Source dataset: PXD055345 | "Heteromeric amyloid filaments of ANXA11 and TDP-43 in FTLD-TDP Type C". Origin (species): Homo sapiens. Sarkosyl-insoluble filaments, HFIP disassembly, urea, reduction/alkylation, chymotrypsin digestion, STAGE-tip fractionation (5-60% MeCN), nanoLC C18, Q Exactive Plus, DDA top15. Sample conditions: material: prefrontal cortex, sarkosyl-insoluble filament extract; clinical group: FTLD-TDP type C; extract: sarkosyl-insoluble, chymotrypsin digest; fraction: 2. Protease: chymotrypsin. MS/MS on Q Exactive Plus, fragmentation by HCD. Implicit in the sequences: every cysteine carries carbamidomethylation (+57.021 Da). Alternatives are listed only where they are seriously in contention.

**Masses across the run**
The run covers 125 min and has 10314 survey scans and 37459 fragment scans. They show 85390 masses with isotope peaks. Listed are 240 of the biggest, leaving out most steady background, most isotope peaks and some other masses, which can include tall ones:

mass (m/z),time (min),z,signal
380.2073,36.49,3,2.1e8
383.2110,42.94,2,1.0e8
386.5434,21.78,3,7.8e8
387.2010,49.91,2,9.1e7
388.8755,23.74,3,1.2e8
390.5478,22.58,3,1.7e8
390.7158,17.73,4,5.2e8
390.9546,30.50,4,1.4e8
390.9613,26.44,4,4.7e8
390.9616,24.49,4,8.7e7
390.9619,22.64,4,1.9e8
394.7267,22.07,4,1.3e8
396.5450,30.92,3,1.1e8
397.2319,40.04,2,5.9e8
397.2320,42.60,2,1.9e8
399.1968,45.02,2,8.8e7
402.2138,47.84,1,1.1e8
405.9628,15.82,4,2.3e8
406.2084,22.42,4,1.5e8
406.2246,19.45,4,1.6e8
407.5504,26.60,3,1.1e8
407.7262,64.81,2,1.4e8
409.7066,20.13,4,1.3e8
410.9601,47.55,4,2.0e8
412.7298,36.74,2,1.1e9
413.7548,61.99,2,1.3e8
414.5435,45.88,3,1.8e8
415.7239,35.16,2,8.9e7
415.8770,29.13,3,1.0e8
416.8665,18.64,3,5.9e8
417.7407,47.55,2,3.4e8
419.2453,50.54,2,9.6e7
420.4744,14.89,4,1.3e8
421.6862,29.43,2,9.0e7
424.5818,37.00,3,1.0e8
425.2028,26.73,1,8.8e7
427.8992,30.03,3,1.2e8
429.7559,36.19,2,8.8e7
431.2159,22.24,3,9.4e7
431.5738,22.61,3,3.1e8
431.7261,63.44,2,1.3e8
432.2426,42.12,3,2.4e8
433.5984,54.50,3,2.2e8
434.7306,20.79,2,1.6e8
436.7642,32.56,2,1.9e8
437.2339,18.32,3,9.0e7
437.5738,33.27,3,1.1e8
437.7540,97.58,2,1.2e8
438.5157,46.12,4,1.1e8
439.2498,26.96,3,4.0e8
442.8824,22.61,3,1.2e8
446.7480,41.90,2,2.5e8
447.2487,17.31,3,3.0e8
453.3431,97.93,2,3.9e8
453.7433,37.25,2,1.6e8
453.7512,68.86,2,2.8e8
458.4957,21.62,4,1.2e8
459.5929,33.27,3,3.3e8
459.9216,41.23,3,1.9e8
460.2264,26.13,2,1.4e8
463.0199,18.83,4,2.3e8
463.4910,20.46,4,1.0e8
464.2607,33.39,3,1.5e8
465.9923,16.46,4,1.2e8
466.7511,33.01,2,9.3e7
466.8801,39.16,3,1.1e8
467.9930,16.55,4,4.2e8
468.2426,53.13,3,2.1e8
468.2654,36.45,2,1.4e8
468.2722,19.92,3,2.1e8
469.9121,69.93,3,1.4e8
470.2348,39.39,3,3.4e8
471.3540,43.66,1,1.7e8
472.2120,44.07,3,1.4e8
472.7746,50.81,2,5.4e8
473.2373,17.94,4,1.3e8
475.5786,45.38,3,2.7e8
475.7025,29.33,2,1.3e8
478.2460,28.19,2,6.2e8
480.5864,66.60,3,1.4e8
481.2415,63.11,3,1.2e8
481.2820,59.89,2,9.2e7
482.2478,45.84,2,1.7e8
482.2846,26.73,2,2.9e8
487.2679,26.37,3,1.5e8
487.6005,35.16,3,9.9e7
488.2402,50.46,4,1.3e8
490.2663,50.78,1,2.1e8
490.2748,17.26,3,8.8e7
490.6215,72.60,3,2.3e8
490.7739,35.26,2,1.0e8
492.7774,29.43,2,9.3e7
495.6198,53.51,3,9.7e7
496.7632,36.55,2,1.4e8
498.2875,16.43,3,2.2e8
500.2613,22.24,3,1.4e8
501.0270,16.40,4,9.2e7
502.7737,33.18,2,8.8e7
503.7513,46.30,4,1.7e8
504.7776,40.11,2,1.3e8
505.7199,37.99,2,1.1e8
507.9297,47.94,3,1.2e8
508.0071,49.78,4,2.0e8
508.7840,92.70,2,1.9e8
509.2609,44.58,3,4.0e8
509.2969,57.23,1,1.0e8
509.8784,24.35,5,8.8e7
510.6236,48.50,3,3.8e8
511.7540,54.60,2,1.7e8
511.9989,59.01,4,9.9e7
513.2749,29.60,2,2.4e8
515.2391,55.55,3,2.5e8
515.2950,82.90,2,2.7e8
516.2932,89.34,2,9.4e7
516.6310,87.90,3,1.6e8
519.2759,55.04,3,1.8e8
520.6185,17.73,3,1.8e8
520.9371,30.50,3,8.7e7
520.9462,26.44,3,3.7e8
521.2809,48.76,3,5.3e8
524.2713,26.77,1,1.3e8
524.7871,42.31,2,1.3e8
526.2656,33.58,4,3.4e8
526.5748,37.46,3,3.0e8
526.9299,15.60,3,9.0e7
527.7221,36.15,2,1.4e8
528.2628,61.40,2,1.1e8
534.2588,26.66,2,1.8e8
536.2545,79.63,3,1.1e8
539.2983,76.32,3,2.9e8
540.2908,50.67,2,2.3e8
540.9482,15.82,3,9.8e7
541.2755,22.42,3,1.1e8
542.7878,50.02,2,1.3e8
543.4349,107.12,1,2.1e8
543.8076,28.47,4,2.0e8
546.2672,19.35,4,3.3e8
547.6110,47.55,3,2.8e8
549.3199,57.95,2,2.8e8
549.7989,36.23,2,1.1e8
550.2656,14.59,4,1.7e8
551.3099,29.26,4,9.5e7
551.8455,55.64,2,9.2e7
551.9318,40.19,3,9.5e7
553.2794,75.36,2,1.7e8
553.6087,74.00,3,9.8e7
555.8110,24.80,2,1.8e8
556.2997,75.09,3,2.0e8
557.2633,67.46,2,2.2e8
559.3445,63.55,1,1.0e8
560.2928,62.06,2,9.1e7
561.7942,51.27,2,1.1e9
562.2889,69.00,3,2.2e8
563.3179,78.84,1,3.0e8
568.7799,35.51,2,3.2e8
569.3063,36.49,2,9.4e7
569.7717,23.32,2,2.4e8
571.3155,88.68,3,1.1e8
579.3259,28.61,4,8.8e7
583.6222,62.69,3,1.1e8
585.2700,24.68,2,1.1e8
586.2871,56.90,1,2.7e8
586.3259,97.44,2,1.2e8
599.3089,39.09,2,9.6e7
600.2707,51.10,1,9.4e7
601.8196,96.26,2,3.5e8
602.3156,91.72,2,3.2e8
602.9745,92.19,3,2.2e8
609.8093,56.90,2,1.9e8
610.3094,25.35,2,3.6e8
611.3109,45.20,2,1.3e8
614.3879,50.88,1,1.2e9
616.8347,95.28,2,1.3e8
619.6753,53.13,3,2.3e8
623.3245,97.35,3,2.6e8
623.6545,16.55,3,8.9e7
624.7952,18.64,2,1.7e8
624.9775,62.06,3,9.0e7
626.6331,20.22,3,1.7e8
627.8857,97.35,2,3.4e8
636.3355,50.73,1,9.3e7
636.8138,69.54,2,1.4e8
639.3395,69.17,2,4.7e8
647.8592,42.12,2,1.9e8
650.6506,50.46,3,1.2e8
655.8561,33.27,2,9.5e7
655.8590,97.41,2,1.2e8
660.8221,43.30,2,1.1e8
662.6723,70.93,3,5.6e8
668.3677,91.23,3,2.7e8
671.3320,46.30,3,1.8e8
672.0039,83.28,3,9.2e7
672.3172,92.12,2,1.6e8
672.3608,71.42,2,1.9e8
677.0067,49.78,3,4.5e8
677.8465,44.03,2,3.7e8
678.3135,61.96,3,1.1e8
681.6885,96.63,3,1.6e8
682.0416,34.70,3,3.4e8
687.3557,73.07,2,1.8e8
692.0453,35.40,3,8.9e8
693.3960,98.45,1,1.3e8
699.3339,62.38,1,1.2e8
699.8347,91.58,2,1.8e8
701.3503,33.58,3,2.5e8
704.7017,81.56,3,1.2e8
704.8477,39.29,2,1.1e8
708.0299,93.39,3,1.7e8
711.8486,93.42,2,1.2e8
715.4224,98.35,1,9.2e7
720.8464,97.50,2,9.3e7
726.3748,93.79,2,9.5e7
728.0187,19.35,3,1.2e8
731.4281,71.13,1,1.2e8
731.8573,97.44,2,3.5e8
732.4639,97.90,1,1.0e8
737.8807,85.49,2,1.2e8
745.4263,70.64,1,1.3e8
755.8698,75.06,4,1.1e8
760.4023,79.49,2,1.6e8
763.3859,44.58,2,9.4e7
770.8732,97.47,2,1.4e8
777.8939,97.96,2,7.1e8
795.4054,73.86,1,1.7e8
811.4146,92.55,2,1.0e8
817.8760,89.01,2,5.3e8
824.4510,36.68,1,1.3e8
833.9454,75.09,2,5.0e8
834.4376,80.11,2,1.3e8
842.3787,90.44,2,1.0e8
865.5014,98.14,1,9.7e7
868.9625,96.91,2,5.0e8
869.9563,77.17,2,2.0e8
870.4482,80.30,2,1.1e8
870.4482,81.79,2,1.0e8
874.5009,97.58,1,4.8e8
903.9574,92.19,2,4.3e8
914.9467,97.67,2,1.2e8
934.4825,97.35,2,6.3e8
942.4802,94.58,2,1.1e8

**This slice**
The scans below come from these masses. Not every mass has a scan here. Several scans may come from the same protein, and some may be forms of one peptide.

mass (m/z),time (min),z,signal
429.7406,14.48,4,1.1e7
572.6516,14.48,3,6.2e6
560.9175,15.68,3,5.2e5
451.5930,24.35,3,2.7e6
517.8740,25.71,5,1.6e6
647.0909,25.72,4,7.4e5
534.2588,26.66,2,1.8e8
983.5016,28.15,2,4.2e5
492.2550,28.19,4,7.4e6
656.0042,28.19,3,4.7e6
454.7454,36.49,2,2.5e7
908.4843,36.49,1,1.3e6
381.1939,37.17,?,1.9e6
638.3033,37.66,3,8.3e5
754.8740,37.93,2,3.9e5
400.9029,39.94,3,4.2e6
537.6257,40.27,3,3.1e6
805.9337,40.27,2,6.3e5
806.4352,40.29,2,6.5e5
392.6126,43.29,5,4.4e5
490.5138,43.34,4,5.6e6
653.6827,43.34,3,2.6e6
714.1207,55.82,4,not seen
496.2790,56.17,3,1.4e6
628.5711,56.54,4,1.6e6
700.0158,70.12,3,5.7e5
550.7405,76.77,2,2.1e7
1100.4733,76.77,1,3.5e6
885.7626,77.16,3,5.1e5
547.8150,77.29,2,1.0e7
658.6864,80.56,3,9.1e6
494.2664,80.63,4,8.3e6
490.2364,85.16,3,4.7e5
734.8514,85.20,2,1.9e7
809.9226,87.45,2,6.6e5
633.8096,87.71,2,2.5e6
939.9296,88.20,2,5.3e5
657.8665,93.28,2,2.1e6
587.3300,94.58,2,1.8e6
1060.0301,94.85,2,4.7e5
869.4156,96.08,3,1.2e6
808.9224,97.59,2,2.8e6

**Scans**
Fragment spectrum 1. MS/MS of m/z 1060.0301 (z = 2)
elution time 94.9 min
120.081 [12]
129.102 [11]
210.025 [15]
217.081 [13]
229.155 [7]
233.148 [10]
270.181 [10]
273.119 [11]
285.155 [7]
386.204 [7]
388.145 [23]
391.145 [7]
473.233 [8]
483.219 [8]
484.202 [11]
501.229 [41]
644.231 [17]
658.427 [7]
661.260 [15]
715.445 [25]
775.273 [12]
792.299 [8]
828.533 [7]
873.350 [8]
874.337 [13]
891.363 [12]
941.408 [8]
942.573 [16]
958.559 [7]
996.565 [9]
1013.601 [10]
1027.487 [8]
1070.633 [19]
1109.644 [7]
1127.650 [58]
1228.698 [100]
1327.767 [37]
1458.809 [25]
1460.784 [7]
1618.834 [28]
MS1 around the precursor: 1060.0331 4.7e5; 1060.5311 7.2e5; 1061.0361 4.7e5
Likeliest peptide: DTGNLCMVTGGANLGRIGVIT (prob. 0.99)
Source protein: Small ribosomal subunit protein eS4, X isoform (RPS4X, P62701)
Assignments: 1228.70 = y(13); 1127.65 = y(12); 501.23 = b(5); 1327.77 = y(14); 1618.83 = y(16); 1458.81 = y(15); 715.45 = y(7); 388.15 = b(4); 1070.63 = y(11); 644.23 = b(6)-NH3; 942.57 = y(9); 661.26 = b(6); 217.08 = b(2); 874.34 = b(8)-NH3; 891.36 = b(8); 775.27 = b(7)-NH3; 484.20 = b(5)-NH3; 273.12 = internal TGN; 1013.60 = y(10); 233.15 = y(2); 270.18 = internal IGV; 483.22 = b(5)-H2O; 792.30 = b(7); 473.23 = a(5); 873.35 = b(8)-H2O; 391.15 = internal CMV; 828.53 = y(8); 1109.64 = y(12)-H2O; 386.20 = internal TGNL; 285.16 = internal GNL; 658.43 = y(6)

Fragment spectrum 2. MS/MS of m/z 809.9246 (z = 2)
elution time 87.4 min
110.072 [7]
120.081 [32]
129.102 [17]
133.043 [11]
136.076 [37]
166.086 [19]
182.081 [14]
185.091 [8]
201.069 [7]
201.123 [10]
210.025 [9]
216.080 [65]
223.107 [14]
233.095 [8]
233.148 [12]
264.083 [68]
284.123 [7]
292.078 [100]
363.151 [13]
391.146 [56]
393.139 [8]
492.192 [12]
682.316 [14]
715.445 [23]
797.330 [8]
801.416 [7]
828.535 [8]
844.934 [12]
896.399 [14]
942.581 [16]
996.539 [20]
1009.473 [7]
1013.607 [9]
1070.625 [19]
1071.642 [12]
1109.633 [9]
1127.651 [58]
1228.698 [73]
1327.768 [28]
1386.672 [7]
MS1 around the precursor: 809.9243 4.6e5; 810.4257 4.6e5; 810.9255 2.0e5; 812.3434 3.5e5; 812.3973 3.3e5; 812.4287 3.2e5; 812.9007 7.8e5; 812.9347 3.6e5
Relative to scan 1, the neutral mass is about 500.21 Da lighter. The peaks in common include scan 1's y(7), y(8), y(9), y(10), y(11), y(12), y(13) and y(14). Shifted by that mass: that scan's b(8) to 391.15 (b(3) here).
Likeliest peptide: CMVTGGANLGRIGVIT (prob. 0.99)
Source protein: Small ribosomal subunit protein eS4, X isoform (RPS4X, P62701)
Assignments: 292.08 = b(2); 1228.70 = y(13); 264.08 = a(2); 1127.65 = y(12); 391.15 = b(3); 1327.77 = y(14); 715.45 = y(7); 1070.63 = y(11); 942.58 = y(9); 363.15 = a(3); 492.19 = b(4); 233.15 = y(2); 133.04 = a(1); 201.12 = internal VT; 1013.61 = y(10); 1109.63 = y(12)-H2O; 828.54 = y(8); 801.42 = p-NH3++

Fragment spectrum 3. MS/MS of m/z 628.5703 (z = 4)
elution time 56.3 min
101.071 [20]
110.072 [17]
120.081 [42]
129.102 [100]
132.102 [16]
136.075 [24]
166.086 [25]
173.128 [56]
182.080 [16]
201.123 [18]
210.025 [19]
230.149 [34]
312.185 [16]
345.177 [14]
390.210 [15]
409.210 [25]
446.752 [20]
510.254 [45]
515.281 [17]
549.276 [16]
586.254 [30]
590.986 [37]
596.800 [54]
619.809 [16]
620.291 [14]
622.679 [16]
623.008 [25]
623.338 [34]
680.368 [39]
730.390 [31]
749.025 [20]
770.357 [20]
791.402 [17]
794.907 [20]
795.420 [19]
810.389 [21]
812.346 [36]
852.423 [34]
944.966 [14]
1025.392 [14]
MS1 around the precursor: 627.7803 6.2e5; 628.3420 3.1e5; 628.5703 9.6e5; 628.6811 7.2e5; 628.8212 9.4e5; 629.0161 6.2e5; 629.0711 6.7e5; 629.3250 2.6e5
Likeliest peptide: SKHQAVQLPREGQEDQGLTKDF (prob. 0.90)
Source protein: Polypyrimidine tract-binding protein 3 (PTBP3, O95758)
Assignments: 510.25 = y(4); 120.08 = Imm-F; 680.37 = y(6); 623.34 = y(5); 852.42 = b(15)++; 730.39 = b(13)++; 166.09 = y(1); 409.21 = y(3); 810.39 = y(14)++; 794.91 = b(14)++; 446.75 = b(8)++; 101.07 = Imm-Q; 110.07 = Imm-H; 390.21 = b(7)++; 345.18 = internal TKD; 944.97 = b(17)++

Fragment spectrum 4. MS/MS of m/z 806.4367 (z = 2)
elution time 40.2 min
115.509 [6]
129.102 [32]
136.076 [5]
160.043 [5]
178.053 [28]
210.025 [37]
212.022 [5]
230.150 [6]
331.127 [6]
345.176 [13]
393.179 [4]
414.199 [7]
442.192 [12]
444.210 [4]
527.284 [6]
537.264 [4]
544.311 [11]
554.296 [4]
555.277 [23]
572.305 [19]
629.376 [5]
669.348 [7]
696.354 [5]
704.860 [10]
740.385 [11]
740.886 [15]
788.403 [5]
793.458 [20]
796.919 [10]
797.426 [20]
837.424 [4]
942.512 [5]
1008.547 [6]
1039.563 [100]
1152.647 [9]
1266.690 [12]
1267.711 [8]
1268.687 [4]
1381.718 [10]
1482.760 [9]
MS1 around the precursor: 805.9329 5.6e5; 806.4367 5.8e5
Likeliest peptide: KTDNLPNQARAQAAL selected as M+1 (prob. 0.99)
Source protein: Polypyrimidine tract-binding protein 3 (PTBP3, O95758)
Assignments: 1039.56 = y(10); 555.28 = b(5)-NH3; 797.43 = p-NH3++; 572.31 = b(5); 740.89 = b(14)++ isotope; 345.18 = b(3); 1266.69 = y(12); 442.19 = b(4)-NH3; 740.39 = b(14)++; 544.31 = a(5); 704.86 = b(13)++; 796.92 = p-H2O++; 1381.72 = y(13); 1152.65 = y(11); 1482.76 = y(14); 230.15 = b(2); 331.13 = internal TDN; 942.51 = y(9); 629.38 = y(6); 696.35 = b(13)-NH3++; 554.30 = b(5)-H2O; 444.21 = internal TDNL

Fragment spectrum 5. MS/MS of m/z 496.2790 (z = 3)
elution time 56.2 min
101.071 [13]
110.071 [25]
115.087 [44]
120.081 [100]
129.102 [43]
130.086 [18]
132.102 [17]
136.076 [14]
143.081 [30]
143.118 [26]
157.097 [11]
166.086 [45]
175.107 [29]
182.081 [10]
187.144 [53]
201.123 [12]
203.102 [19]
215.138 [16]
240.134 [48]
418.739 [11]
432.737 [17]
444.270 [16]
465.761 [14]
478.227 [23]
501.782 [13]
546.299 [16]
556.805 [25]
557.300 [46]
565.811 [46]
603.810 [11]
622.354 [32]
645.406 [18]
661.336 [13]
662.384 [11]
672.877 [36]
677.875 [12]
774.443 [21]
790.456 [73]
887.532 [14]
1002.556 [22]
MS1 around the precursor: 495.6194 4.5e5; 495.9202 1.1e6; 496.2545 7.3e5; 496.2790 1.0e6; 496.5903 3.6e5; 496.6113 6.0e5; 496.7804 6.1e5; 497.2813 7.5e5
Likeliest peptide: AATLQDIETKRQL (prob. 0.99)
Source protein: Pleckstrin homology-like domain family B member 1 (PHLDB1, Q86UU1)
Assignments: 565.81 = y(9)++; 557.30 = y(9)-NH3++; 115.09 = a(2); 672.88 = y(11)++; 622.35 = y(10)++; 143.08 = b(2); 556.81 = y(9)-H2O++; 1002.56 = y(8); 774.44 = y(6); 645.41 = y(5); 132.10 = y(1); 444.27 = y(7)++; 887.53 = y(7); 101.07 = Imm-Q; 501.78 = y(8)++

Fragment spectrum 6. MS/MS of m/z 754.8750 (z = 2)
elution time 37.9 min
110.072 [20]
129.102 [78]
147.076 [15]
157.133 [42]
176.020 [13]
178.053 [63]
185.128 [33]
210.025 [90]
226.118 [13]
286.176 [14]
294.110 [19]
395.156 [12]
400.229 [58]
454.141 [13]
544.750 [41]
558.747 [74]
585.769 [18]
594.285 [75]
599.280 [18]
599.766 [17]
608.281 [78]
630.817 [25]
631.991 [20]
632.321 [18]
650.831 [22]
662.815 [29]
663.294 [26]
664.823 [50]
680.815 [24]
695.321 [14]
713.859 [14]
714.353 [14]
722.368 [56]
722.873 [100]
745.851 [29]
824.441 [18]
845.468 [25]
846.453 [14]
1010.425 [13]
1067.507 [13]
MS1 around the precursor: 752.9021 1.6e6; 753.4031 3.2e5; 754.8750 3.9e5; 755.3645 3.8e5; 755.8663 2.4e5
Likeliest peptide: ALTGDEVKKICM[Oxidation]Q (prob. 0.85); anything else (prob. 0.15)
Source protein: Small ribosomal subunit protein eS4, X isoform (RPS4X, P62701) (or a close relative)
Assignments: 722.87 = p-CH4SO++; 157.13 = a(2); 185.13 = b(2); 662.82 = y(11)++; 630.82 = y(11)-CH4SO++; 294.11 = y(2); 147.08 = y(1); 695.32 = y(5); 286.18 = b(3); 454.14 = y(3)

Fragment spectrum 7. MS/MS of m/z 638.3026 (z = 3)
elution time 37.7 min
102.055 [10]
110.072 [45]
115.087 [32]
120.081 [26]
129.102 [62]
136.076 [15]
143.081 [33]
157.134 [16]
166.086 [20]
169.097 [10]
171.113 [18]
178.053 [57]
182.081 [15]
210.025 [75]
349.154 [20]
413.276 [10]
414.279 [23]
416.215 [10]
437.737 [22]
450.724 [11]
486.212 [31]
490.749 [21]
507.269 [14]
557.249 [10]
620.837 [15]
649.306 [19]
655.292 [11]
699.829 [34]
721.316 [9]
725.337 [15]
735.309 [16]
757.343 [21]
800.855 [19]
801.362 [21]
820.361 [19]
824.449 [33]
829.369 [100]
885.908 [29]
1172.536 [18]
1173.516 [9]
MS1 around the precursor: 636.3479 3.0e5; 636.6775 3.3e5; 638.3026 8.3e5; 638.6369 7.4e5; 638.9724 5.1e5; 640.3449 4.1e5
Likeliest peptide: AALGSDTGGSTRNPAAHCGL (prob. 0.99)
Source protein: Glutamyl-tRNA(Gln) amidotransferase subunit A, mitochondrial (QRSL1, Q9H0R6)
Assignments: 829.37 = y(17)++; 110.07 = Imm-H; 699.83 = y(14)++; 143.08 = b(2); 115.09 = a(2); 486.21 = y(4); 885.91 = y(18)++; 801.36 = y(16)++ isotope; 757.34 = y(15)++; 349.15 = y(3); 800.86 = y(16)++; 820.36 = y(17)-H2O++; 649.31 = y(13)++; 171.11 = y(2)-H2O; 725.34 = y(7); 169.10 = internal PA; 557.25 = y(5)

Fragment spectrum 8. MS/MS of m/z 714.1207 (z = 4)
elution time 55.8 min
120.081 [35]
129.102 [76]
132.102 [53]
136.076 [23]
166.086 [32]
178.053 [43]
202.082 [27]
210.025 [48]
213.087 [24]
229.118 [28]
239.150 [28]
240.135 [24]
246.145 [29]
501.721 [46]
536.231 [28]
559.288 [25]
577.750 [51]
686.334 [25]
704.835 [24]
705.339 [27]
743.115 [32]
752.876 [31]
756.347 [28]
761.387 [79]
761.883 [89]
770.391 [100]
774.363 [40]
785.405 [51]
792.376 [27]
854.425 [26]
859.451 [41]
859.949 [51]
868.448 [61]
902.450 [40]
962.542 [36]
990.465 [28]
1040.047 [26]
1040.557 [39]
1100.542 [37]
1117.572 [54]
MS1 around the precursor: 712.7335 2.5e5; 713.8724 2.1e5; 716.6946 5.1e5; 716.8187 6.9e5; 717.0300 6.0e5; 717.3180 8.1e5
Likeliest peptide: QKETESAPGSPRAVTPVPTKTEEVSNL selected as M+1 (prob. 0.60); anything else (prob. 0.40)
Source protein: La-related protein 1 (LARP1, Q6PKG0), if the peptide is right
Assignments: 770.39 = b(15)++; 761.88 = b(15)-NH3++; 761.39 = b(15)-H2O++; 868.45 = b(17)++; 1117.57 = y(10); 132.10 = y(1); 859.95 = b(17)-H2O++ isotope; 859.45 = b(17)-H2O++; 774.36 = b(7); 902.45 = y(8)-NH3; 1040.56 = y(20)++ isotope; 1100.54 = y(10)-NH3; 120.08 = b(2)-H2O++; 246.15 = y(2); 239.15 = b(2)-H2O; 756.35 = b(7)-H2O; 229.12 = y(2)-NH3; 202.08 = internal SN; 1040.05 = y(20)++; 559.29 = y(10)++; 686.33 = internal PTKTEE; 240.14 = b(2)-NH3

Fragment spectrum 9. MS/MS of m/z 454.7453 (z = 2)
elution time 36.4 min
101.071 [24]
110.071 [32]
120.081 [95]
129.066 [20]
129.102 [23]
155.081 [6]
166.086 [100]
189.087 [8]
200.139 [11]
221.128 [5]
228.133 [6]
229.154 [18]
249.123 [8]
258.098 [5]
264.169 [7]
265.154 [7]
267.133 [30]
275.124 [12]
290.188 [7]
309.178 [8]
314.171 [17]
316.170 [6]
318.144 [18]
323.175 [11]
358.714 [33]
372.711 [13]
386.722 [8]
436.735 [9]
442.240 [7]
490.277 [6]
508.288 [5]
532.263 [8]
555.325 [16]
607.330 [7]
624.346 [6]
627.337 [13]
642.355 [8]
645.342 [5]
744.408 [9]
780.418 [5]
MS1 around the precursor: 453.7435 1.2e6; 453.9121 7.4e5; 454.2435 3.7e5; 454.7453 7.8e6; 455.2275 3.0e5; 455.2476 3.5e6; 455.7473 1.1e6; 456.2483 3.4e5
Likeliest peptide: GAAKNLSTF (prob. 0.98)
Source protein: Glutamine amidotransferase-like class 1 domain-containing protein 3, mitochondrial (GATD3, P0DPI2)
Assignments: 166.09 = y(1); 120.08 = Imm-F; 267.13 = y(2); 101.07 = a(2); 129.07 = b(2); 555.33 = b(6); 200.14 = internal AK; 249.12 = y(2)-H2O; 189.09 = internal ST; 642.36 = b(7); 442.24 = b(5); 624.35 = b(7)-H2O; 228.13 = internal NL; 780.42 = y(7)

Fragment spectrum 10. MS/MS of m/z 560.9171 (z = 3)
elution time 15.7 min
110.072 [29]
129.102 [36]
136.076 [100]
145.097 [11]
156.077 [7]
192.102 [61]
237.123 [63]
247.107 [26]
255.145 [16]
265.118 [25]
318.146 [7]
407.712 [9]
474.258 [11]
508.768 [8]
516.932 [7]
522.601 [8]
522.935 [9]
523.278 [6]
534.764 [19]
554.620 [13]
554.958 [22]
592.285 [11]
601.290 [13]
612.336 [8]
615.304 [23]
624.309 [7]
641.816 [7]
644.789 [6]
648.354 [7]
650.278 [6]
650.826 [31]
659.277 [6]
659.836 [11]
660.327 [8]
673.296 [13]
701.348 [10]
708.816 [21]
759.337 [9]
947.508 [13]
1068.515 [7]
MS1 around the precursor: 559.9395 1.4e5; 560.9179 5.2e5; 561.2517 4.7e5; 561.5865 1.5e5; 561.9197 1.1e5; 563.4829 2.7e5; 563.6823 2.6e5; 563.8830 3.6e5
Likeliest peptide: YTAGSSS[Phospho]PTHAKSAHV (prob. 0.95)
Source protein: Claudin-11 (CLDN11, O75508)
Assignments: 136.08 = Imm-Y; 237.12 = a(2); 110.07 = Imm-H; 247.11 = b(2)-H2O; 265.12 = b(2); 708.82 = y(14)++; 255.15 = y(2); 947.51 = y(9); 673.30 = y(13)++; 659.84 = y(14)-H3PO4++; 474.26 = y(9)++; 759.34 = y(15)++; 612.34 = y(6); 508.77 = y(10)-H3PO4++; 624.31 = y(13)-H3PO4++; 318.15 = b(3)-H2O; 644.79 = y(12)++

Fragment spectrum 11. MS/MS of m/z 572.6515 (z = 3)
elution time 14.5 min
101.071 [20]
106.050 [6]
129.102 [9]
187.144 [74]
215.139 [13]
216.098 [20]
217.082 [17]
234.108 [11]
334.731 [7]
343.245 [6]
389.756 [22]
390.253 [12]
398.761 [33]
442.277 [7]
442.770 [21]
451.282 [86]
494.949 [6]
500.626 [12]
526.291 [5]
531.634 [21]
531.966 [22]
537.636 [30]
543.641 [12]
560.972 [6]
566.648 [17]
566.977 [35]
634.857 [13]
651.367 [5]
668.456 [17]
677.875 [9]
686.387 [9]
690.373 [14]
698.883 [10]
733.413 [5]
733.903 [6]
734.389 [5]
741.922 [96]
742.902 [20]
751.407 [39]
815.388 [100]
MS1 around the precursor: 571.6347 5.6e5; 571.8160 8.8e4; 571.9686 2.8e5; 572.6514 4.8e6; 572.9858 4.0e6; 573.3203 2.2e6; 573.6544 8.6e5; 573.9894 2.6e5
Likeliest peptide: TIAEERDKRLAAKQS (prob. 0.90)
Source protein: Small ribosomal subunit protein eS4, X isoform (RPS4X, P62701) (or a close relative)
Assignments: 815.39 = b(7); 741.92 = b(13)++; 451.28 = y(8)++; 187.14 = a(2); 751.41 = y(13)++; 566.98 = p-NH3+++; 442.77 = y(8)-NH3++; 216.10 = y(2)-H2O; 101.07 = Imm-Q; 566.65 = p-H2O+++; 217.08 = y(2)-NH3; 215.14 = b(2); 234.11 = y(2); 677.88 = b(12)++; 442.28 = y(8)-H2O++; 106.05 = y(1); 651.37 = y(11)++; 733.41 = b(13)-NH3++

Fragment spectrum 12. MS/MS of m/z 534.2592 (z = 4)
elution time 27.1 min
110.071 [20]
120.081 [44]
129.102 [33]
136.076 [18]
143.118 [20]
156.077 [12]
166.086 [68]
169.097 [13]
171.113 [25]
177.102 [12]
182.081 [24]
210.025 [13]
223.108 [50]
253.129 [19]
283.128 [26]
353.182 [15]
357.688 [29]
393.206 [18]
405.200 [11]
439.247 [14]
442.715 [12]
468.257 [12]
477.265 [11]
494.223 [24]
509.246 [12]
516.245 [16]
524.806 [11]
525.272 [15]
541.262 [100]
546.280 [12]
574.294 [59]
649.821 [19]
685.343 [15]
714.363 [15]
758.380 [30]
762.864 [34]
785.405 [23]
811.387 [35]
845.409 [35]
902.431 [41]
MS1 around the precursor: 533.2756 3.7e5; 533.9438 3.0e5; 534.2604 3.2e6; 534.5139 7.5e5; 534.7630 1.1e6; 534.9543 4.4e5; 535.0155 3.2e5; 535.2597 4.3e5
Likeliest peptide: unidentified
Some peaks fit a peptide that may have been co-isolated: SRVSGSPSSGF (2+, m/z 534.26): 166.09 = y(1); 223.11 = y(2); 494.22 = y(5); 574.29 = b(6); 758.38 = b(8); 845.41 = b(9); 902.43 = b(10)

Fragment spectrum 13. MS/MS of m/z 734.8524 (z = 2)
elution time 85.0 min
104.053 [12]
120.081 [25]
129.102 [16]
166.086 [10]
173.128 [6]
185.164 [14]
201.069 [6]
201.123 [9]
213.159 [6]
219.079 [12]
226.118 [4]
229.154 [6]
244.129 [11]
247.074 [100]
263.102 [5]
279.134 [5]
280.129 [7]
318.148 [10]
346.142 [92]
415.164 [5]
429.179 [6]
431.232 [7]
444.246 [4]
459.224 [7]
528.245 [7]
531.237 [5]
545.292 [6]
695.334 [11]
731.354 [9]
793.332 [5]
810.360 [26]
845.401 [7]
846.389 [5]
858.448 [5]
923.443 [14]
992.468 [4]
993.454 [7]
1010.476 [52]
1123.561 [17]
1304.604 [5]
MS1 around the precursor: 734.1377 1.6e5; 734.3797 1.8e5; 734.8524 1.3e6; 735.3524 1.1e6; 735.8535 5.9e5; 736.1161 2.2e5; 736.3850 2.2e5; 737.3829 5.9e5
Likeliest peptide: MDVISIDKTGENF (prob. 0.99)
Source protein: Small ribosomal subunit protein eS4, X isoform (RPS4X, P62701)
Assignments: 247.07 = b(2); 346.14 = b(3); 1010.48 = y(9); 810.36 = y(7); 120.08 = Imm-F; 1123.56 = y(10); 923.44 = y(8); 185.16 = internal VI-CO; 219.08 = a(2); 104.05 = Imm-M; 695.33 = y(6); 244.13 = internal DK; 166.09 = y(1); 318.15 = a(3); 201.12 = internal IS; 280.13 = y(2); 993.45 = y(9)-NH3; 528.25 = b(5)-H2O; 459.22 = b(4); 431.23 = a(4); 173.13 = internal IS-CO; 213.16 = internal VI; 793.33 = y(7)-NH3; 263.10 = y(2)-NH3; 444.25 = internal SIDK; 992.47 = y(9)-H2O

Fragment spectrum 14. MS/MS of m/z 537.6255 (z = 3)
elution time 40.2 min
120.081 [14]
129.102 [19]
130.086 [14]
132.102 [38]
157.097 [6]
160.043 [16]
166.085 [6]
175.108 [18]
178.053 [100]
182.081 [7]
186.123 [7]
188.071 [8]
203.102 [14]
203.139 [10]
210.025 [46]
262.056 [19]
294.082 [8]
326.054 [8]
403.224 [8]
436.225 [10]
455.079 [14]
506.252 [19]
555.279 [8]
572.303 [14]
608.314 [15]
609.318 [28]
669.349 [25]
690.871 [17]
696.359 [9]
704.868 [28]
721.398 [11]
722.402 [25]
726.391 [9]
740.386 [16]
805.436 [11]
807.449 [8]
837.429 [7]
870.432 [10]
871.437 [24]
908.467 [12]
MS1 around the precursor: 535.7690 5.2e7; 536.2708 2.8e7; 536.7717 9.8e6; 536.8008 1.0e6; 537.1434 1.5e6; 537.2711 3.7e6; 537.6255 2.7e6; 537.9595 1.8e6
Likeliest peptide: KTDNLPNQARAQAAL (prob. 0.90)
Source protein: Polypyrimidine tract-binding protein 3 (PTBP3, O95758)
Assignments: 132.10 = y(1); 704.87 = b(13)++; 740.39 = b(14)++; 572.30 = b(5); 203.14 = y(2); 696.36 = b(13)-NH3++; 555.28 = b(5)-NH3

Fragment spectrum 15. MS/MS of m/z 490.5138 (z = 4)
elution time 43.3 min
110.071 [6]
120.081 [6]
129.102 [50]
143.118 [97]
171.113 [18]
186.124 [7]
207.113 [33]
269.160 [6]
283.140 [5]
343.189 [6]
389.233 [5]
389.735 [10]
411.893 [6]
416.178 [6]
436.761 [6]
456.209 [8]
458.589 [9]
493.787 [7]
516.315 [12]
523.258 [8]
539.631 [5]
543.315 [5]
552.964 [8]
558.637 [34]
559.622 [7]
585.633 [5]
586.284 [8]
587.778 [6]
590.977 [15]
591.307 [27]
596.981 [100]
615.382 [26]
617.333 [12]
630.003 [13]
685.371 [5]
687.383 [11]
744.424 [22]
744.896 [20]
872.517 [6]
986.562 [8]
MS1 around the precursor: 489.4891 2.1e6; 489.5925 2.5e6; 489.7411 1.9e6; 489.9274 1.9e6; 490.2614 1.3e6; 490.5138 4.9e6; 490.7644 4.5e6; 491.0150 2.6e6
Likeliest peptide: AVDGKDCKVNKEVERVL (prob. 0.99)
Source protein: Glutamine amidotransferase-like class 1 domain-containing protein 3, mitochondrial (GATD3, P0DPI2)
Assignments: 596.98 = y(15)+++; 143.12 = a(2); 558.64 = y(14)+++; 615.38 = y(5); 744.42 = y(6); 744.90 = y(12)++; 171.11 = b(2); 630.00 = y(16)+++; 516.32 = y(4); 687.38 = y(11)++; 458.59 = y(11)+++; 586.28 = b(6); 986.56 = y(8); 186.12 = internal GK; 493.79 = y(8)++; 416.18 = internal DGKD; 436.76 = y(7)++; 872.52 = y(7); 539.63 = y(13)+++; 543.32 = y(9)++

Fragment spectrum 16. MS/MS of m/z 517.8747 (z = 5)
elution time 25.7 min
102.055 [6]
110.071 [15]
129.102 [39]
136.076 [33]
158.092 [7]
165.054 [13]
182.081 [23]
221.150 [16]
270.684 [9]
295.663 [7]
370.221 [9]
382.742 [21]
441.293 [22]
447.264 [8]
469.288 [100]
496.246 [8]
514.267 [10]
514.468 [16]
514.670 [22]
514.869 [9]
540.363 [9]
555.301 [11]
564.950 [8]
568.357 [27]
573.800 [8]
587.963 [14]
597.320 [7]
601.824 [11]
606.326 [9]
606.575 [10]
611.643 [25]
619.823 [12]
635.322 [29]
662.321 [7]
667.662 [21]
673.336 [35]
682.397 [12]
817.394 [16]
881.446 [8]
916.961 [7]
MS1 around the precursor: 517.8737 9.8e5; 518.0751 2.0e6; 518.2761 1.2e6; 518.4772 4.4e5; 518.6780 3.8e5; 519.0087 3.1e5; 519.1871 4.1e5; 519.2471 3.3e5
Likeliest peptide: VRGGVVNAAKEEHETDEKRGKIY (prob. 0.99)
Source protein: U2 snRNP-associated SURP motif-containing protein (U2SURP, O15042)
Assignments: 469.29 = b(5); 673.34 = y(17)+++; 136.08 = Imm-Y; 635.32 = y(16)+++; 568.36 = b(6); 611.64 = y(15)+++; 182.08 = y(1); 441.29 = a(5); 514.67 = p-NH3^5 isotope; 382.74 = y(6)++; 514.47 = p-NH3^5; 817.39 = y(13)++; 110.07 = Imm-H; 587.96 = y(14)+++; 619.82 = y(10)++; 682.40 = b(7); 555.30 = y(9)++; 514.27 = p-H2O^5; 370.22 = b(4); 514.87 = p-NH3^5 2nd isotope; 540.36 = a(6); 447.26 = y(7)++; 564.95 = b(16)+++; 881.45 = y(14)++; 916.96 = y(15)++; 597.32 = b(12)-NH3++; 102.06 = Imm-E

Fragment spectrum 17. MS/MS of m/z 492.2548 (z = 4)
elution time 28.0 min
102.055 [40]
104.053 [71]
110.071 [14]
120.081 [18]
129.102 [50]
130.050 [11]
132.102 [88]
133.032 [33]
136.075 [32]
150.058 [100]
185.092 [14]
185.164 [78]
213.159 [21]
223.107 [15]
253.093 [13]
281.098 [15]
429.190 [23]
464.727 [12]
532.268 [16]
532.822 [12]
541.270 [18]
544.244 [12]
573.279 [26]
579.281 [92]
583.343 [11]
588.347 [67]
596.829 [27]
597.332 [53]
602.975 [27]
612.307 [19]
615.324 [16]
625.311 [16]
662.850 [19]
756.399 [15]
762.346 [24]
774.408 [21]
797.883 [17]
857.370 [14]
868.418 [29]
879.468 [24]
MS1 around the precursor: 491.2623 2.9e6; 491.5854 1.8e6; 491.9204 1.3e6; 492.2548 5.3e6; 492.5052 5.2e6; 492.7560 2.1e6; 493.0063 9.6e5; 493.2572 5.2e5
Likeliest peptide: VIDHTKGQPSEGESRNVL (prob. 0.90)
Source protein: Glutamine amidotransferase-like class 1 domain-containing protein 3, mitochondrial (GATD3, P0DPI2)
Assignments: 579.28 = b(16)+++; 132.10 = y(1); 185.16 = a(2); 588.35 = y(5); 102.06 = Imm-E; 868.42 = b(16)++; 879.47 = b(8); 213.16 = b(2); 774.41 = y(7); 612.31 = b(17)+++; 541.27 = b(15)+++; 625.31 = b(12)++; 756.40 = y(7)-H2O; 110.07 = Imm-H; 185.09 = internal PS; 253.09 = internal DH

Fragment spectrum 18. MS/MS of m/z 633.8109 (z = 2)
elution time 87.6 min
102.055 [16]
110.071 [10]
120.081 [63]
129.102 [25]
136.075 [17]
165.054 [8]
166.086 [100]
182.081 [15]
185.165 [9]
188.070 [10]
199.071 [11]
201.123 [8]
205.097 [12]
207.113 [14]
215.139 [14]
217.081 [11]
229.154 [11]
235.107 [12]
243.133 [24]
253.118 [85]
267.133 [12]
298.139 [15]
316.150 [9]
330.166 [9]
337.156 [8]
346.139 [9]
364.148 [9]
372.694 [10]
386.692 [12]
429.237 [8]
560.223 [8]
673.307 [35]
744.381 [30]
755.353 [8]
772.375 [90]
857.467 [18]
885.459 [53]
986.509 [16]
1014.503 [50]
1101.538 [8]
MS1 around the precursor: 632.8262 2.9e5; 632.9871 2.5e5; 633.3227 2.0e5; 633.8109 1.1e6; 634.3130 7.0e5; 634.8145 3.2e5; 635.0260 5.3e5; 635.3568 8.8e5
Likeliest peptide: QRDCLVLESF (prob. 0.99)
Source protein: Phosphatidylinositol 4-phosphate 5-kinase type-1 gamma (PIP5K1C, O60331)
Assignments: 166.09 = y(1); 772.38 = b(6); 253.12 = y(2); 120.08 = Imm-F; 885.46 = b(7); 1014.50 = b(8); 673.31 = b(5); 744.38 = a(6); 243.13 = internal LE; 857.47 = a(7); 102.06 = Imm-E; 986.51 = a(8); 215.14 = internal LE-CO; 235.11 = y(2)-H2O; 386.69 = b(6)++; 199.07 = internal ES-H2O; 217.08 = internal ES; 364.15 = y(3)-H2O; 330.17 = internal LES; 337.16 = b(5)++; 1101.54 = b(9); 429.24 = internal VLES; 755.35 = b(6)-NH3; 560.22 = b(4)

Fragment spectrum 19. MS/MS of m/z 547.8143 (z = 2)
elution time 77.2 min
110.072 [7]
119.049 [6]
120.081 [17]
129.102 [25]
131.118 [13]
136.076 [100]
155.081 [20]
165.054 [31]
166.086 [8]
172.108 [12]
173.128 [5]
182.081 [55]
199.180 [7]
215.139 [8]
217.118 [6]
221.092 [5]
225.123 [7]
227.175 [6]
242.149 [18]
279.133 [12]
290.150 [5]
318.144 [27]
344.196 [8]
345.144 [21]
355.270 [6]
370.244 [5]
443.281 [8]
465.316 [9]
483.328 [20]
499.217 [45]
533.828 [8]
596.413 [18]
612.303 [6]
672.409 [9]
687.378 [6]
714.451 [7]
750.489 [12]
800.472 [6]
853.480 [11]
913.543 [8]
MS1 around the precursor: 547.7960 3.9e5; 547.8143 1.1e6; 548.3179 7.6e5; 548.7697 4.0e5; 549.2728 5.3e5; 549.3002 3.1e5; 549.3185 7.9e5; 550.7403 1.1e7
Likeliest peptide: LQKLLPGYY (prob. 0.99)
Source protein: Phosphatidylinositol 4-phosphate 5-kinase type-1 gamma (PIP5K1C, O60331) (or a close relative)
Assignments: 136.08 = Imm-Y; 182.08 = y(1); 499.22 = y(4); 318.14 = internal PGY; 345.14 = y(2); 155.08 = internal PG; 483.33 = b(4); 242.15 = b(2); 596.41 = b(5); 750.49 = b(7); 853.48 = y(7); 465.32 = b(4)-H2O; 913.54 = b(8); 199.18 = internal LL-CO; 225.12 = b(2)-NH3; 355.27 = internal KLL; 227.18 = internal LL; 612.30 = y(5); 370.24 = b(3); 221.09 = internal GY

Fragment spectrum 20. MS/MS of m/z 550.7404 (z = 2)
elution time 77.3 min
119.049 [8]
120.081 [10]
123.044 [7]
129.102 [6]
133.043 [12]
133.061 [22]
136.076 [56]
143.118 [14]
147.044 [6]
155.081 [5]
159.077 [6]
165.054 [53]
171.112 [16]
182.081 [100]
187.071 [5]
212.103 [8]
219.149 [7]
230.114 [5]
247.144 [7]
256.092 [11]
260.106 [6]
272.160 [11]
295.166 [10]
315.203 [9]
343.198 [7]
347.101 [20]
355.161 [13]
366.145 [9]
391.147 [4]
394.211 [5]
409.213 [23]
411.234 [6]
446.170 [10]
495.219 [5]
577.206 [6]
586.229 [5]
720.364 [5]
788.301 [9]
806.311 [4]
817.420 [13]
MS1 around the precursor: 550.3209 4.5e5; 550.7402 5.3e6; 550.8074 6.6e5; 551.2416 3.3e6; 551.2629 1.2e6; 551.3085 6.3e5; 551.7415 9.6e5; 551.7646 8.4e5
Likeliest peptide: ADCVMATGLY (prob. 0.99)
Source protein: Claudin-11 (CLDN11, O75508)
Assignments: 182.08 = y(1); 136.08 = Imm-Y; 347.10 = b(3); 171.11 = internal GL; 143.12 = internal GL-CO; 133.04 = Imm-C(cam); 272.16 = internal TGL; 295.17 = y(2); 446.17 = b(4); 788.30 = b(8)-H2O; 212.10 = internal ATG-H2O; 343.20 = internal ATGL; 260.11 = internal CV; 159.08 = a(2); 577.21 = b(5); 187.07 = b(2); 230.11 = internal ATG; 806.31 = b(8); 391.15 = internal CVM

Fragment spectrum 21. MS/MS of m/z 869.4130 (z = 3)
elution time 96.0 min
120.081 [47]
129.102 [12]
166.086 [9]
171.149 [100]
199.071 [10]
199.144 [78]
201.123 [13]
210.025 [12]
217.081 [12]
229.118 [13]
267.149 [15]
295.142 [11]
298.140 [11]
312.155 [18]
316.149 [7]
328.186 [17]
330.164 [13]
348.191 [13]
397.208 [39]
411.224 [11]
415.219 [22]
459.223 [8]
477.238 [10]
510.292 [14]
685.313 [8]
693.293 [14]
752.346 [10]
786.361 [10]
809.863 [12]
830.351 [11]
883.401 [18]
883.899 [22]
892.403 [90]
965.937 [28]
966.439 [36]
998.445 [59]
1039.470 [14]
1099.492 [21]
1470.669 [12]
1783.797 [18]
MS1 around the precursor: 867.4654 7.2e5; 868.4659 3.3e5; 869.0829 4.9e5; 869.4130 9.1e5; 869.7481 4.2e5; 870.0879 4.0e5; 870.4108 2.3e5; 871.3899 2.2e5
Likeliest peptide: VVESIFFPSEGSNLTPAHHFQDF selected as M+1 (prob. 0.99)
Source protein: Phosphatidylinositol 4-phosphate 5-kinase type-1 gamma (PIP5K1C, O60331)
Assignments: 171.15 = a(2); 892.40 = y(16)++; 199.14 = b(2); 998.45 = y(8); 120.08 = Imm-F; 397.21 = b(4)-H2O; 966.44 = y(17)++ isotope; 965.94 = y(17)++; 415.22 = b(4); 1099.49 = y(9); 312.16 = internal ESI-H2O; 1783.80 = y(16); 328.19 = b(3); 267.15 = internal FF-CO; 510.29 = b(5)-H2O; 1039.47 = y(18)++; 693.29 = y(5); 229.12 = internal VE; 201.12 = internal SI; 348.19 = internal SIF; 330.16 = internal ESI; 1470.67 = y(13); 217.08 = internal ES; 298.14 = internal VES-H2O; 295.14 = internal FF; 830.35 = y(6); 199.07 = internal ES-H2O; 166.09 = y(1); 316.15 = internal VES

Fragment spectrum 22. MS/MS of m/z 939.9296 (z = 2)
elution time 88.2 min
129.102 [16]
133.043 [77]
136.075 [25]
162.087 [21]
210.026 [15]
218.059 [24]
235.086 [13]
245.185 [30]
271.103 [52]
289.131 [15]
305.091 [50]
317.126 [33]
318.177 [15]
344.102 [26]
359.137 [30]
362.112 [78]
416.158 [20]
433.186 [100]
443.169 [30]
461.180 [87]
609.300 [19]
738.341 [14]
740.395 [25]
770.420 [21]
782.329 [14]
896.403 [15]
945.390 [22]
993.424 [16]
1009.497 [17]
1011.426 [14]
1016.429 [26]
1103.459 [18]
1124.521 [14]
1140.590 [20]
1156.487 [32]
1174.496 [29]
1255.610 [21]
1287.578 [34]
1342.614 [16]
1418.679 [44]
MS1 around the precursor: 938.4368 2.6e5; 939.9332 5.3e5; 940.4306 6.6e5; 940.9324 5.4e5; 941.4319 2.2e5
Likeliest peptide: SGCGVYDGTEIHEASAIL (prob. 0.99)
Source protein: Glutamine amidotransferase-like class 1 domain-containing protein 3, mitochondrial (GATD3, P0DPI2)
Assignments: 433.19 = a(5); 461.18 = b(5); 362.11 = b(4); 133.04 = Imm-C(cam); 305.09 = b(3); 1418.68 = y(13); 317.13 = internal CGV; 245.19 = y(2); 443.17 = b(5)-H2O; 344.10 = b(4)-H2O; 740.40 = y(7); 136.08 = Imm-Y; 1255.61 = y(12); 1140.59 = y(11); 782.33 = b(15)++

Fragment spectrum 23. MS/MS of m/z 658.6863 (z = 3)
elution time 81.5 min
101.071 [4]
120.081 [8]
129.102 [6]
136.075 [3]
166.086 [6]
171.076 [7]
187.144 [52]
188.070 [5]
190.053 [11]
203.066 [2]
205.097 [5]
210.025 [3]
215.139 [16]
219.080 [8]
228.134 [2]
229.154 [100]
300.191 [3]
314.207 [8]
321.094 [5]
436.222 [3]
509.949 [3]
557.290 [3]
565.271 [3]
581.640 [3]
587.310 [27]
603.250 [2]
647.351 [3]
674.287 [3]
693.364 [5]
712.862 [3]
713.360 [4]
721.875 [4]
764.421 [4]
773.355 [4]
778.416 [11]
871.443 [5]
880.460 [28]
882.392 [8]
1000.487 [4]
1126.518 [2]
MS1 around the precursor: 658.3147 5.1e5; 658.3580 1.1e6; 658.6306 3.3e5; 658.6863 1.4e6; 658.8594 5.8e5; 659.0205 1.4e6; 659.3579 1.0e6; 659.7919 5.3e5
Likeliest peptide: TIPTCRKLDELGSKGLW (prob. 0.60); anything else (prob. 0.40)
Source protein: Claudin-11 (CLDN11, O75508), if the peptide is right
Assignments: 187.14 = a(2); 880.46 = y(15)++; 587.31 = y(15)+++; 215.14 = b(2); 871.44 = y(15)-H2O++; 205.10 = y(1); 647.35 = y(6)

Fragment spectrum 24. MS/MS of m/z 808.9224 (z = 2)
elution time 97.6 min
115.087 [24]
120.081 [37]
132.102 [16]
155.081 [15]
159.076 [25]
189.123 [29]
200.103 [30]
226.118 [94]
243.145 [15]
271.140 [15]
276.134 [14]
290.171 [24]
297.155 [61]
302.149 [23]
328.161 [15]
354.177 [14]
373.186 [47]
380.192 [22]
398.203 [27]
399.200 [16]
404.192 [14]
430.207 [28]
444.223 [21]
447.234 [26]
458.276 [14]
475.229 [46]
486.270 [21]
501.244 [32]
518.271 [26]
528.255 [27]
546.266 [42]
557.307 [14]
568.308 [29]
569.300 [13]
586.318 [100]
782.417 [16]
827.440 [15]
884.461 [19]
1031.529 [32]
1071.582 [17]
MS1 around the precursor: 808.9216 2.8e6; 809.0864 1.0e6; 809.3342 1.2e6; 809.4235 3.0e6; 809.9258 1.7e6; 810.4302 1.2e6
Likeliest peptide: AGAAGFAPAIGFPQATGL (prob. 0.99)
Source protein: Polypyrimidine tract-binding protein 3 (PTBP3, O95758)
Assignments: 586.32 = y(6); 226.12 = internal PQ; 297.16 = internal PQA; 373.19 = internal FPQ; 475.23 = b(6); 546.27 = b(7); 120.08 = Imm-F; 1031.53 = b(12); 200.10 = b(3); 189.12 = y(2); 568.31 = y(6)-H2O; 430.21 = internal GFPQ; 528.26 = b(7)-H2O; 398.20 = internal PQAT; 447.23 = a(6); 518.27 = a(7); 159.08 = internal TG; 290.17 = y(3); 302.15 = internal GFP; 486.27 = internal PAIGF; 444.22 = internal FPQA; 884.46 = b(11); 1071.58 = y(11); 132.10 = y(1); 328.16 = b(5); 243.15 = a(4); 827.44 = b(10); 271.14 = b(4); 276.13 = internal AGF

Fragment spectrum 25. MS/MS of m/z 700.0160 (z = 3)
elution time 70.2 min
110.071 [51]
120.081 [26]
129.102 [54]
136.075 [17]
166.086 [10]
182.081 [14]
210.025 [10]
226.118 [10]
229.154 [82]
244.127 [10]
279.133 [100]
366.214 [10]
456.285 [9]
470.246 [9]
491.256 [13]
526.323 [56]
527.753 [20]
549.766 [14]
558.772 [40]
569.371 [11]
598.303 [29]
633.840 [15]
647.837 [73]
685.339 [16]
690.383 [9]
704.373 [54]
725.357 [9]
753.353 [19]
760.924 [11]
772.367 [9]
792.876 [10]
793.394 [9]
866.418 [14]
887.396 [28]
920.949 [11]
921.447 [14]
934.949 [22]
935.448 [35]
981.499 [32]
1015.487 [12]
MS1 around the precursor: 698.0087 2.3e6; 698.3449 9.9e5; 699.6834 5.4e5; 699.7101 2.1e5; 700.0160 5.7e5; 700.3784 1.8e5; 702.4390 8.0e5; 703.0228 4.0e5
Likeliest peptide: RQGGASQSDKTPEELFHPL selected as M+1 (prob. 0.98)
Source protein: Solute carrier family 2, facilitated glucose transporter member 1 (SLC2A1, P11166)
Assignments: 229.15 = y(2); 110.07 = Imm-H; 558.77 = b(11)++; 935.45 = b(17)++ isotope; 981.50 = y(8); 598.30 = b(12)-H2O++; 887.40 = b(9); 120.08 = Imm-F; 934.95 = b(17)++; 753.35 = internal PEELFH; 685.34 = b(7); 866.42 = b(16)++; 549.77 = b(11)-H2O++; 491.26 = y(8)++; 1015.49 = b(10); 244.13 = internal DK; 366.21 = y(3); 792.88 = b(15)++; 772.37 = b(8); 470.25 = b(5)

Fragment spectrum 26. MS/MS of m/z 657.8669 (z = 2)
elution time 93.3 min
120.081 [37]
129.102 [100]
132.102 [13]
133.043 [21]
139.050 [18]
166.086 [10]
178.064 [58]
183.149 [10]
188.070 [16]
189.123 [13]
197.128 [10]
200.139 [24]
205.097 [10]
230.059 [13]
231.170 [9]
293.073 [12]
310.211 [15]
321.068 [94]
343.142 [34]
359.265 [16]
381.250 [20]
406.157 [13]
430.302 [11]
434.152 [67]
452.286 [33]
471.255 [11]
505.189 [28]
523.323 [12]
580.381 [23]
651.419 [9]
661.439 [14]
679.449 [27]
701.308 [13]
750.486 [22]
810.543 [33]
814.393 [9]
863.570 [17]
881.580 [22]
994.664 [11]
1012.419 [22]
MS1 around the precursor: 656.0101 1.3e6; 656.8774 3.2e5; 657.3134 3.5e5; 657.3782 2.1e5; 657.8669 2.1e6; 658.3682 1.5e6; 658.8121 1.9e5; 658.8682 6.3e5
Likeliest peptide: CCIAPVLAAKVL (prob. 0.99)
Source protein: Glutamine amidotransferase-like class 1 domain-containing protein 3, mitochondrial (GATD3, P0DPI2)
Assignments: 321.07 = b(2); 434.15 = b(3); 810.54 = y(8); 452.29 = internal PVLAA; 505.19 = b(4); 580.38 = internal PVLAAK; 881.58 = y(9); 133.04 = a(1); 381.25 = internal IAPV; 359.27 = y(3); 310.21 = internal PVL; 132.10 = y(1); 701.31 = b(6); 406.16 = a(3); 293.07 = a(2); 430.30 = y(4); 994.66 = y(10); 814.39 = b(7); 231.17 = y(2)

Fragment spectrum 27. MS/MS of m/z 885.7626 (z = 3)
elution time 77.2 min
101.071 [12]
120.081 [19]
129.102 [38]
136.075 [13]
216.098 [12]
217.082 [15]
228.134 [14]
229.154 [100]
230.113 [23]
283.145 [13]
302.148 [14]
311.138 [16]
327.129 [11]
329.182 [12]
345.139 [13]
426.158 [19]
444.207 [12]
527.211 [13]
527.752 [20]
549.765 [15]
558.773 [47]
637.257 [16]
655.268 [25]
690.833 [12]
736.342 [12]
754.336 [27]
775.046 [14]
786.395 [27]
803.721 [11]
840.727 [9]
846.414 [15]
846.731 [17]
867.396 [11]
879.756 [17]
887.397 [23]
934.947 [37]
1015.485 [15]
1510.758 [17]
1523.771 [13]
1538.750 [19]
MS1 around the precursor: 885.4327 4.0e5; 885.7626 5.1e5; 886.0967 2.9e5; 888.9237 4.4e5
Likeliest peptide: RQGGASQSDKTPEELFHPLGADSQV selected as M+1 (prob. 0.60); anything else (prob. 0.40)
Source protein: Solute carrier family 2, facilitated glucose transporter member 1 (SLC2A1, P11166), if the peptide is right
Assignments: 558.77 = b(11)++; 934.95 = b(17)++; 786.40 = y(8); 887.40 = b(9); 1538.75 = y(14); 120.08 = Imm-F; 879.76 = p-NH3+++; 549.77 = b(11)-H2O++; 1015.49 = b(10); 228.13 = y(2)-H2O; 736.34 = b(14)++; 444.21 = b(9)++; 216.10 = internal GAS; 101.07 = Imm-Q

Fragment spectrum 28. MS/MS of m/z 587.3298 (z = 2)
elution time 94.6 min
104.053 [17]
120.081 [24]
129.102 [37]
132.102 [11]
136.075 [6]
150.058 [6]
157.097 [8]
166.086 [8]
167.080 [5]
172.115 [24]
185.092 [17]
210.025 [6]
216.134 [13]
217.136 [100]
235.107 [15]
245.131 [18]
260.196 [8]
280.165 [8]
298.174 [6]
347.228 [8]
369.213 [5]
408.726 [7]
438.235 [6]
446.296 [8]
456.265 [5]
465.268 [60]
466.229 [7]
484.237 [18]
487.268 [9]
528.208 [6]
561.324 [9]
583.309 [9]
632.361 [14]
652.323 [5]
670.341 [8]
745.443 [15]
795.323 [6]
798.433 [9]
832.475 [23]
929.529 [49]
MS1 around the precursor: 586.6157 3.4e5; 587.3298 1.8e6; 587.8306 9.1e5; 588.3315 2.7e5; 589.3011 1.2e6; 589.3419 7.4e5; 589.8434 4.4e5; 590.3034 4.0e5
Likeliest peptide: MLPSLADVSKL (prob. 0.99)
Source protein: Glutamyl-tRNA(Gln) amidotransferase subunit A, mitochondrial (QRSL1, Q9H0R6)
Assignments: 217.14 = a(2); 465.27 = y(9)++; 929.53 = y(9); 832.48 = y(8); 245.13 = b(2); 484.24 = internal PSLAD; 185.09 = internal PS; 104.05 = Imm-M; 745.44 = y(7); 632.36 = y(6); 216.13 = internal SK; 132.10 = y(1); 583.31 = internal PSLADV; 561.32 = y(5); 280.17 = internal LPS-H2O; 260.20 = y(2); 157.10 = internal PS-CO; 347.23 = y(3); 446.30 = y(4); 298.17 = internal LPS; 369.21 = internal PSLA; 167.08 = internal PS-H2O; 456.27 = y(9)-H2O++

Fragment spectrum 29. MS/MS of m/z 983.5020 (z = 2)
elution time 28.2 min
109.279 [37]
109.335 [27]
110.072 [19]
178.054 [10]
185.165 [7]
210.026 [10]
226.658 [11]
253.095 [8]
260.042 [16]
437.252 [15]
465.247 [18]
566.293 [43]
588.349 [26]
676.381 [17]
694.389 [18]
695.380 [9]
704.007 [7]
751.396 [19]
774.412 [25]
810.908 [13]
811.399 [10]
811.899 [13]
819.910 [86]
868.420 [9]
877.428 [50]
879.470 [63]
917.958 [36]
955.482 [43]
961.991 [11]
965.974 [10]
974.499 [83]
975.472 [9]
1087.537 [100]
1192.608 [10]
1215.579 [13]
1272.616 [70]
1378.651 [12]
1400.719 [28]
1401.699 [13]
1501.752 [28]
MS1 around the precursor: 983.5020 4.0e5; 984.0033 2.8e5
The same neutral mass as scan 17, in a different charge state and at about the same time. Recurring here: that scan's b(8), b(16)++, y(5) and y(7).
Likeliest peptide: VIDHTKGQPSEGESRNVL (prob. 0.99)
Source protein: Glutamine amidotransferase-like class 1 domain-containing protein 3, mitochondrial (GATD3, P0DPI2)
Assignments: 1087.54 = y(10); 819.91 = y(15)++; 974.50 = p-H2O++; 1272.62 = y(12); 879.47 = b(8); 877.43 = y(16)++; 566.29 = b(5); 917.96 = b(17)++; 1400.72 = y(13); 1501.75 = y(14); 588.35 = y(5); 774.41 = y(7); 110.07 = Imm-H; 694.39 = b(6); 465.25 = b(4); 676.38 = b(6)-H2O; 437.25 = a(4); 1215.58 = y(11); 811.90 = b(15)++ isotope; 810.91 = y(15)-H2O++; 1378.65 = b(13); 1192.61 = b(11); 811.40 = b(15)++; 868.42 = b(16)++; 253.10 = internal DH; 185.17 = a(2)

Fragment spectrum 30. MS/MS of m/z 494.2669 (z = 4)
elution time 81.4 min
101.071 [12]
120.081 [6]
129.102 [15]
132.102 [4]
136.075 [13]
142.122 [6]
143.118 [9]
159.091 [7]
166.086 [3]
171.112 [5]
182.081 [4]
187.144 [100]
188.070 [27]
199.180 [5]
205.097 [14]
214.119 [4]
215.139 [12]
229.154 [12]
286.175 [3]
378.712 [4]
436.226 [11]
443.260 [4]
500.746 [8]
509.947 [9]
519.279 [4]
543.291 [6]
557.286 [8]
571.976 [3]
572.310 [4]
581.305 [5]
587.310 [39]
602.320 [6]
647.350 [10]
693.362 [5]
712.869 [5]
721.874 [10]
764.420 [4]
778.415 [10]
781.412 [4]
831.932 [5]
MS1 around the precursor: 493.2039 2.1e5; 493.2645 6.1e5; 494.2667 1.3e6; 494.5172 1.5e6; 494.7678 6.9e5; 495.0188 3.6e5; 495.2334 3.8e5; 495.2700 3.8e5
Likeliest peptide: TIPTCRKLDELGSKGLW (prob. 0.90)
Source protein: Claudin-11 (CLDN11, O75508)
Assignments: 187.14 = a(2); 587.31 = y(15)+++; 205.10 = y(1); 215.14 = b(2); 647.35 = y(6); 143.12 = internal LG-CO; 159.09 = Imm-W; 543.29 = b(9)++; 831.93 = y(14)++; 171.11 = internal LG; 781.41 = y(13)++

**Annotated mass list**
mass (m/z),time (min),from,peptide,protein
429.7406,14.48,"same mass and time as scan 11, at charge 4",TIAEERDKRLAAKQS,RPS4X (or a close relative)
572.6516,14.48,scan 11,TIAEERDKRLAAKQS,RPS4X (or a close relative)
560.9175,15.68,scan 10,YTAGSSS[Phospho]PTHAKSAHV,CLDN11
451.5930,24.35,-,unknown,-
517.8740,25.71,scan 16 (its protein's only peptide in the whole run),VRGGVVNAAKEEHETDEKRGKIY,U2SURP (rests on one peptide)
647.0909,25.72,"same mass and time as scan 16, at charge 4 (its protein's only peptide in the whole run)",VRGGVVNAAKEEHETDEKRGKIY,U2SURP (rests on one peptide)
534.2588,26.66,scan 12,unknown,-
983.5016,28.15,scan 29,VIDHTKGQPSEGESRNVL,GATD3
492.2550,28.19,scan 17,VIDHTKGQPSEGESRNVL,GATD3
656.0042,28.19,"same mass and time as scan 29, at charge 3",VIDHTKGQPSEGESRNVL,GATD3
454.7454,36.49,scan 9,GAAKNLSTF,GATD3
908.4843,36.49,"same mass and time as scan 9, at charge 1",GAAKNLSTF,GATD3
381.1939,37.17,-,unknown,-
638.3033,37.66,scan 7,AALGSDTGGSTRNPAAHCGL,QRSL1
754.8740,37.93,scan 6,ALTGDEVKKICM[Oxidation]Q,RPS4X (or a close relative)
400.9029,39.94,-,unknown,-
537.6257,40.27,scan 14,KTDNLPNQARAQAAL,PTBP3
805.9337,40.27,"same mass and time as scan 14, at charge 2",KTDNLPNQARAQAAL,PTBP3
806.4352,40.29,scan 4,KTDNLPNQARAQAAL selected as M+1,PTBP3
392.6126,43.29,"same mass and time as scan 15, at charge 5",AVDGKDCKVNKEVERVL,GATD3
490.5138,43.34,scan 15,AVDGKDCKVNKEVERVL,GATD3
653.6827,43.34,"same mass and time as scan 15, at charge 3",AVDGKDCKVNKEVERVL,GATD3
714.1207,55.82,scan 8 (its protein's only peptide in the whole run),QKETESAPGSPRAVTPVPTKTEEVSNL selected as M+1 (uncertain),"LARP1, if the peptide is right (rests on one peptide)"
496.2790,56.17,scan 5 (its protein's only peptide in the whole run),AATLQDIETKRQL,PHLDB1 (rests on one peptide)
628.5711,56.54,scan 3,SKHQAVQLPREGQEDQGLTKDF,PTBP3
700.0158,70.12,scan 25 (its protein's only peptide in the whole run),RQGGASQSDKTPEELFHPL selected as M+1,SLC2A1 (rests on one peptide)
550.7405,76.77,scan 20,ADCVMATGLY,CLDN11
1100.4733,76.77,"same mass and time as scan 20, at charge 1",ADCVMATGLY,CLDN11
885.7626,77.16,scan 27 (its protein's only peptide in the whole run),RQGGASQSDKTPEELFHPLGADSQV selected as M+1 (uncertain),"SLC2A1, if the peptide is right (rests on one peptide)"
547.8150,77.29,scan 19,LQKLLPGYY,PIP5K1C (or a close relative)
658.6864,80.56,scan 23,TIPTCRKLDELGSKGLW (uncertain),"CLDN11, if the peptide is right"
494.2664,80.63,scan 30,TIPTCRKLDELGSKGLW,CLDN11
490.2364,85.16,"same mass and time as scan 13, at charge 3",MDVISIDKTGENF,RPS4X
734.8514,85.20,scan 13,MDVISIDKTGENF,RPS4X
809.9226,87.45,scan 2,CMVTGGANLGRIGVIT,RPS4X
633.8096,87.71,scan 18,QRDCLVLESF,PIP5K1C
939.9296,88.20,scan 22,SGCGVYDGTEIHEASAIL,GATD3
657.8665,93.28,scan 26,CCIAPVLAAKVL,GATD3
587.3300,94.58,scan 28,MLPSLADVSKL,QRSL1
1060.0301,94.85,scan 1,DTGNLCMVTGGANLGRIGVIT,RPS4X
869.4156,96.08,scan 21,VVESIFFPSEGSNLTPAHHFQDF selected as M+1,PIP5K1C
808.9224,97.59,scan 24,AGAAGFAPAIGFPQATGL,PTBP3

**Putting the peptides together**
- Scans 1, 2, 6, 11 and 13: 5 peptides of Small ribosomal subunit protein eS4, X isoform (RPS4X, P62701). These scans cover residues 55-67, 87-99, 176-196 and 247-261 of its 263 residues. 2 of the peptides could also come from a close relative.
- Scans 3, 4, 14 and 24: 3 peptides of Polypyrimidine tract-binding protein 3 (PTBP3, O95758). These scans cover residues 137-151, 306-323 and 430-451 of its 552 residues.
- Scans 7 and 28: 2 peptides of Glutamyl-tRNA(Gln) amidotransferase subunit A, mitochondrial (QRSL1, Q9H0R6). These scans cover residues 186-205 and 267-277 of its 528 residues.
- Scans 9, 15, 17, 22, 26 and 29: 5 peptides of Glutamine amidotransferase-like class 1 domain-containing protein 3, mitochondrial (GATD3, P0DPI2). These scans cover residues 50-67, 89-106, 138-163 and 176-187 of its 268 residues.
- Scans 10, 20 and 30: 3 peptides of Claudin-11 (CLDN11, O75508). These scans cover residues 37-63 and 192-207 of its 207 residues. Scan 23 may belong here too.
- Scans 18, 19 and 21: 3 peptides of Phosphatidylinositol 4-phosphate 5-kinase type-1 gamma (PIP5K1C, O60331). These scans cover residues 109-131, 198-206 and 303-312 of its 668 residues. 1 of the peptides could also come from a close relative.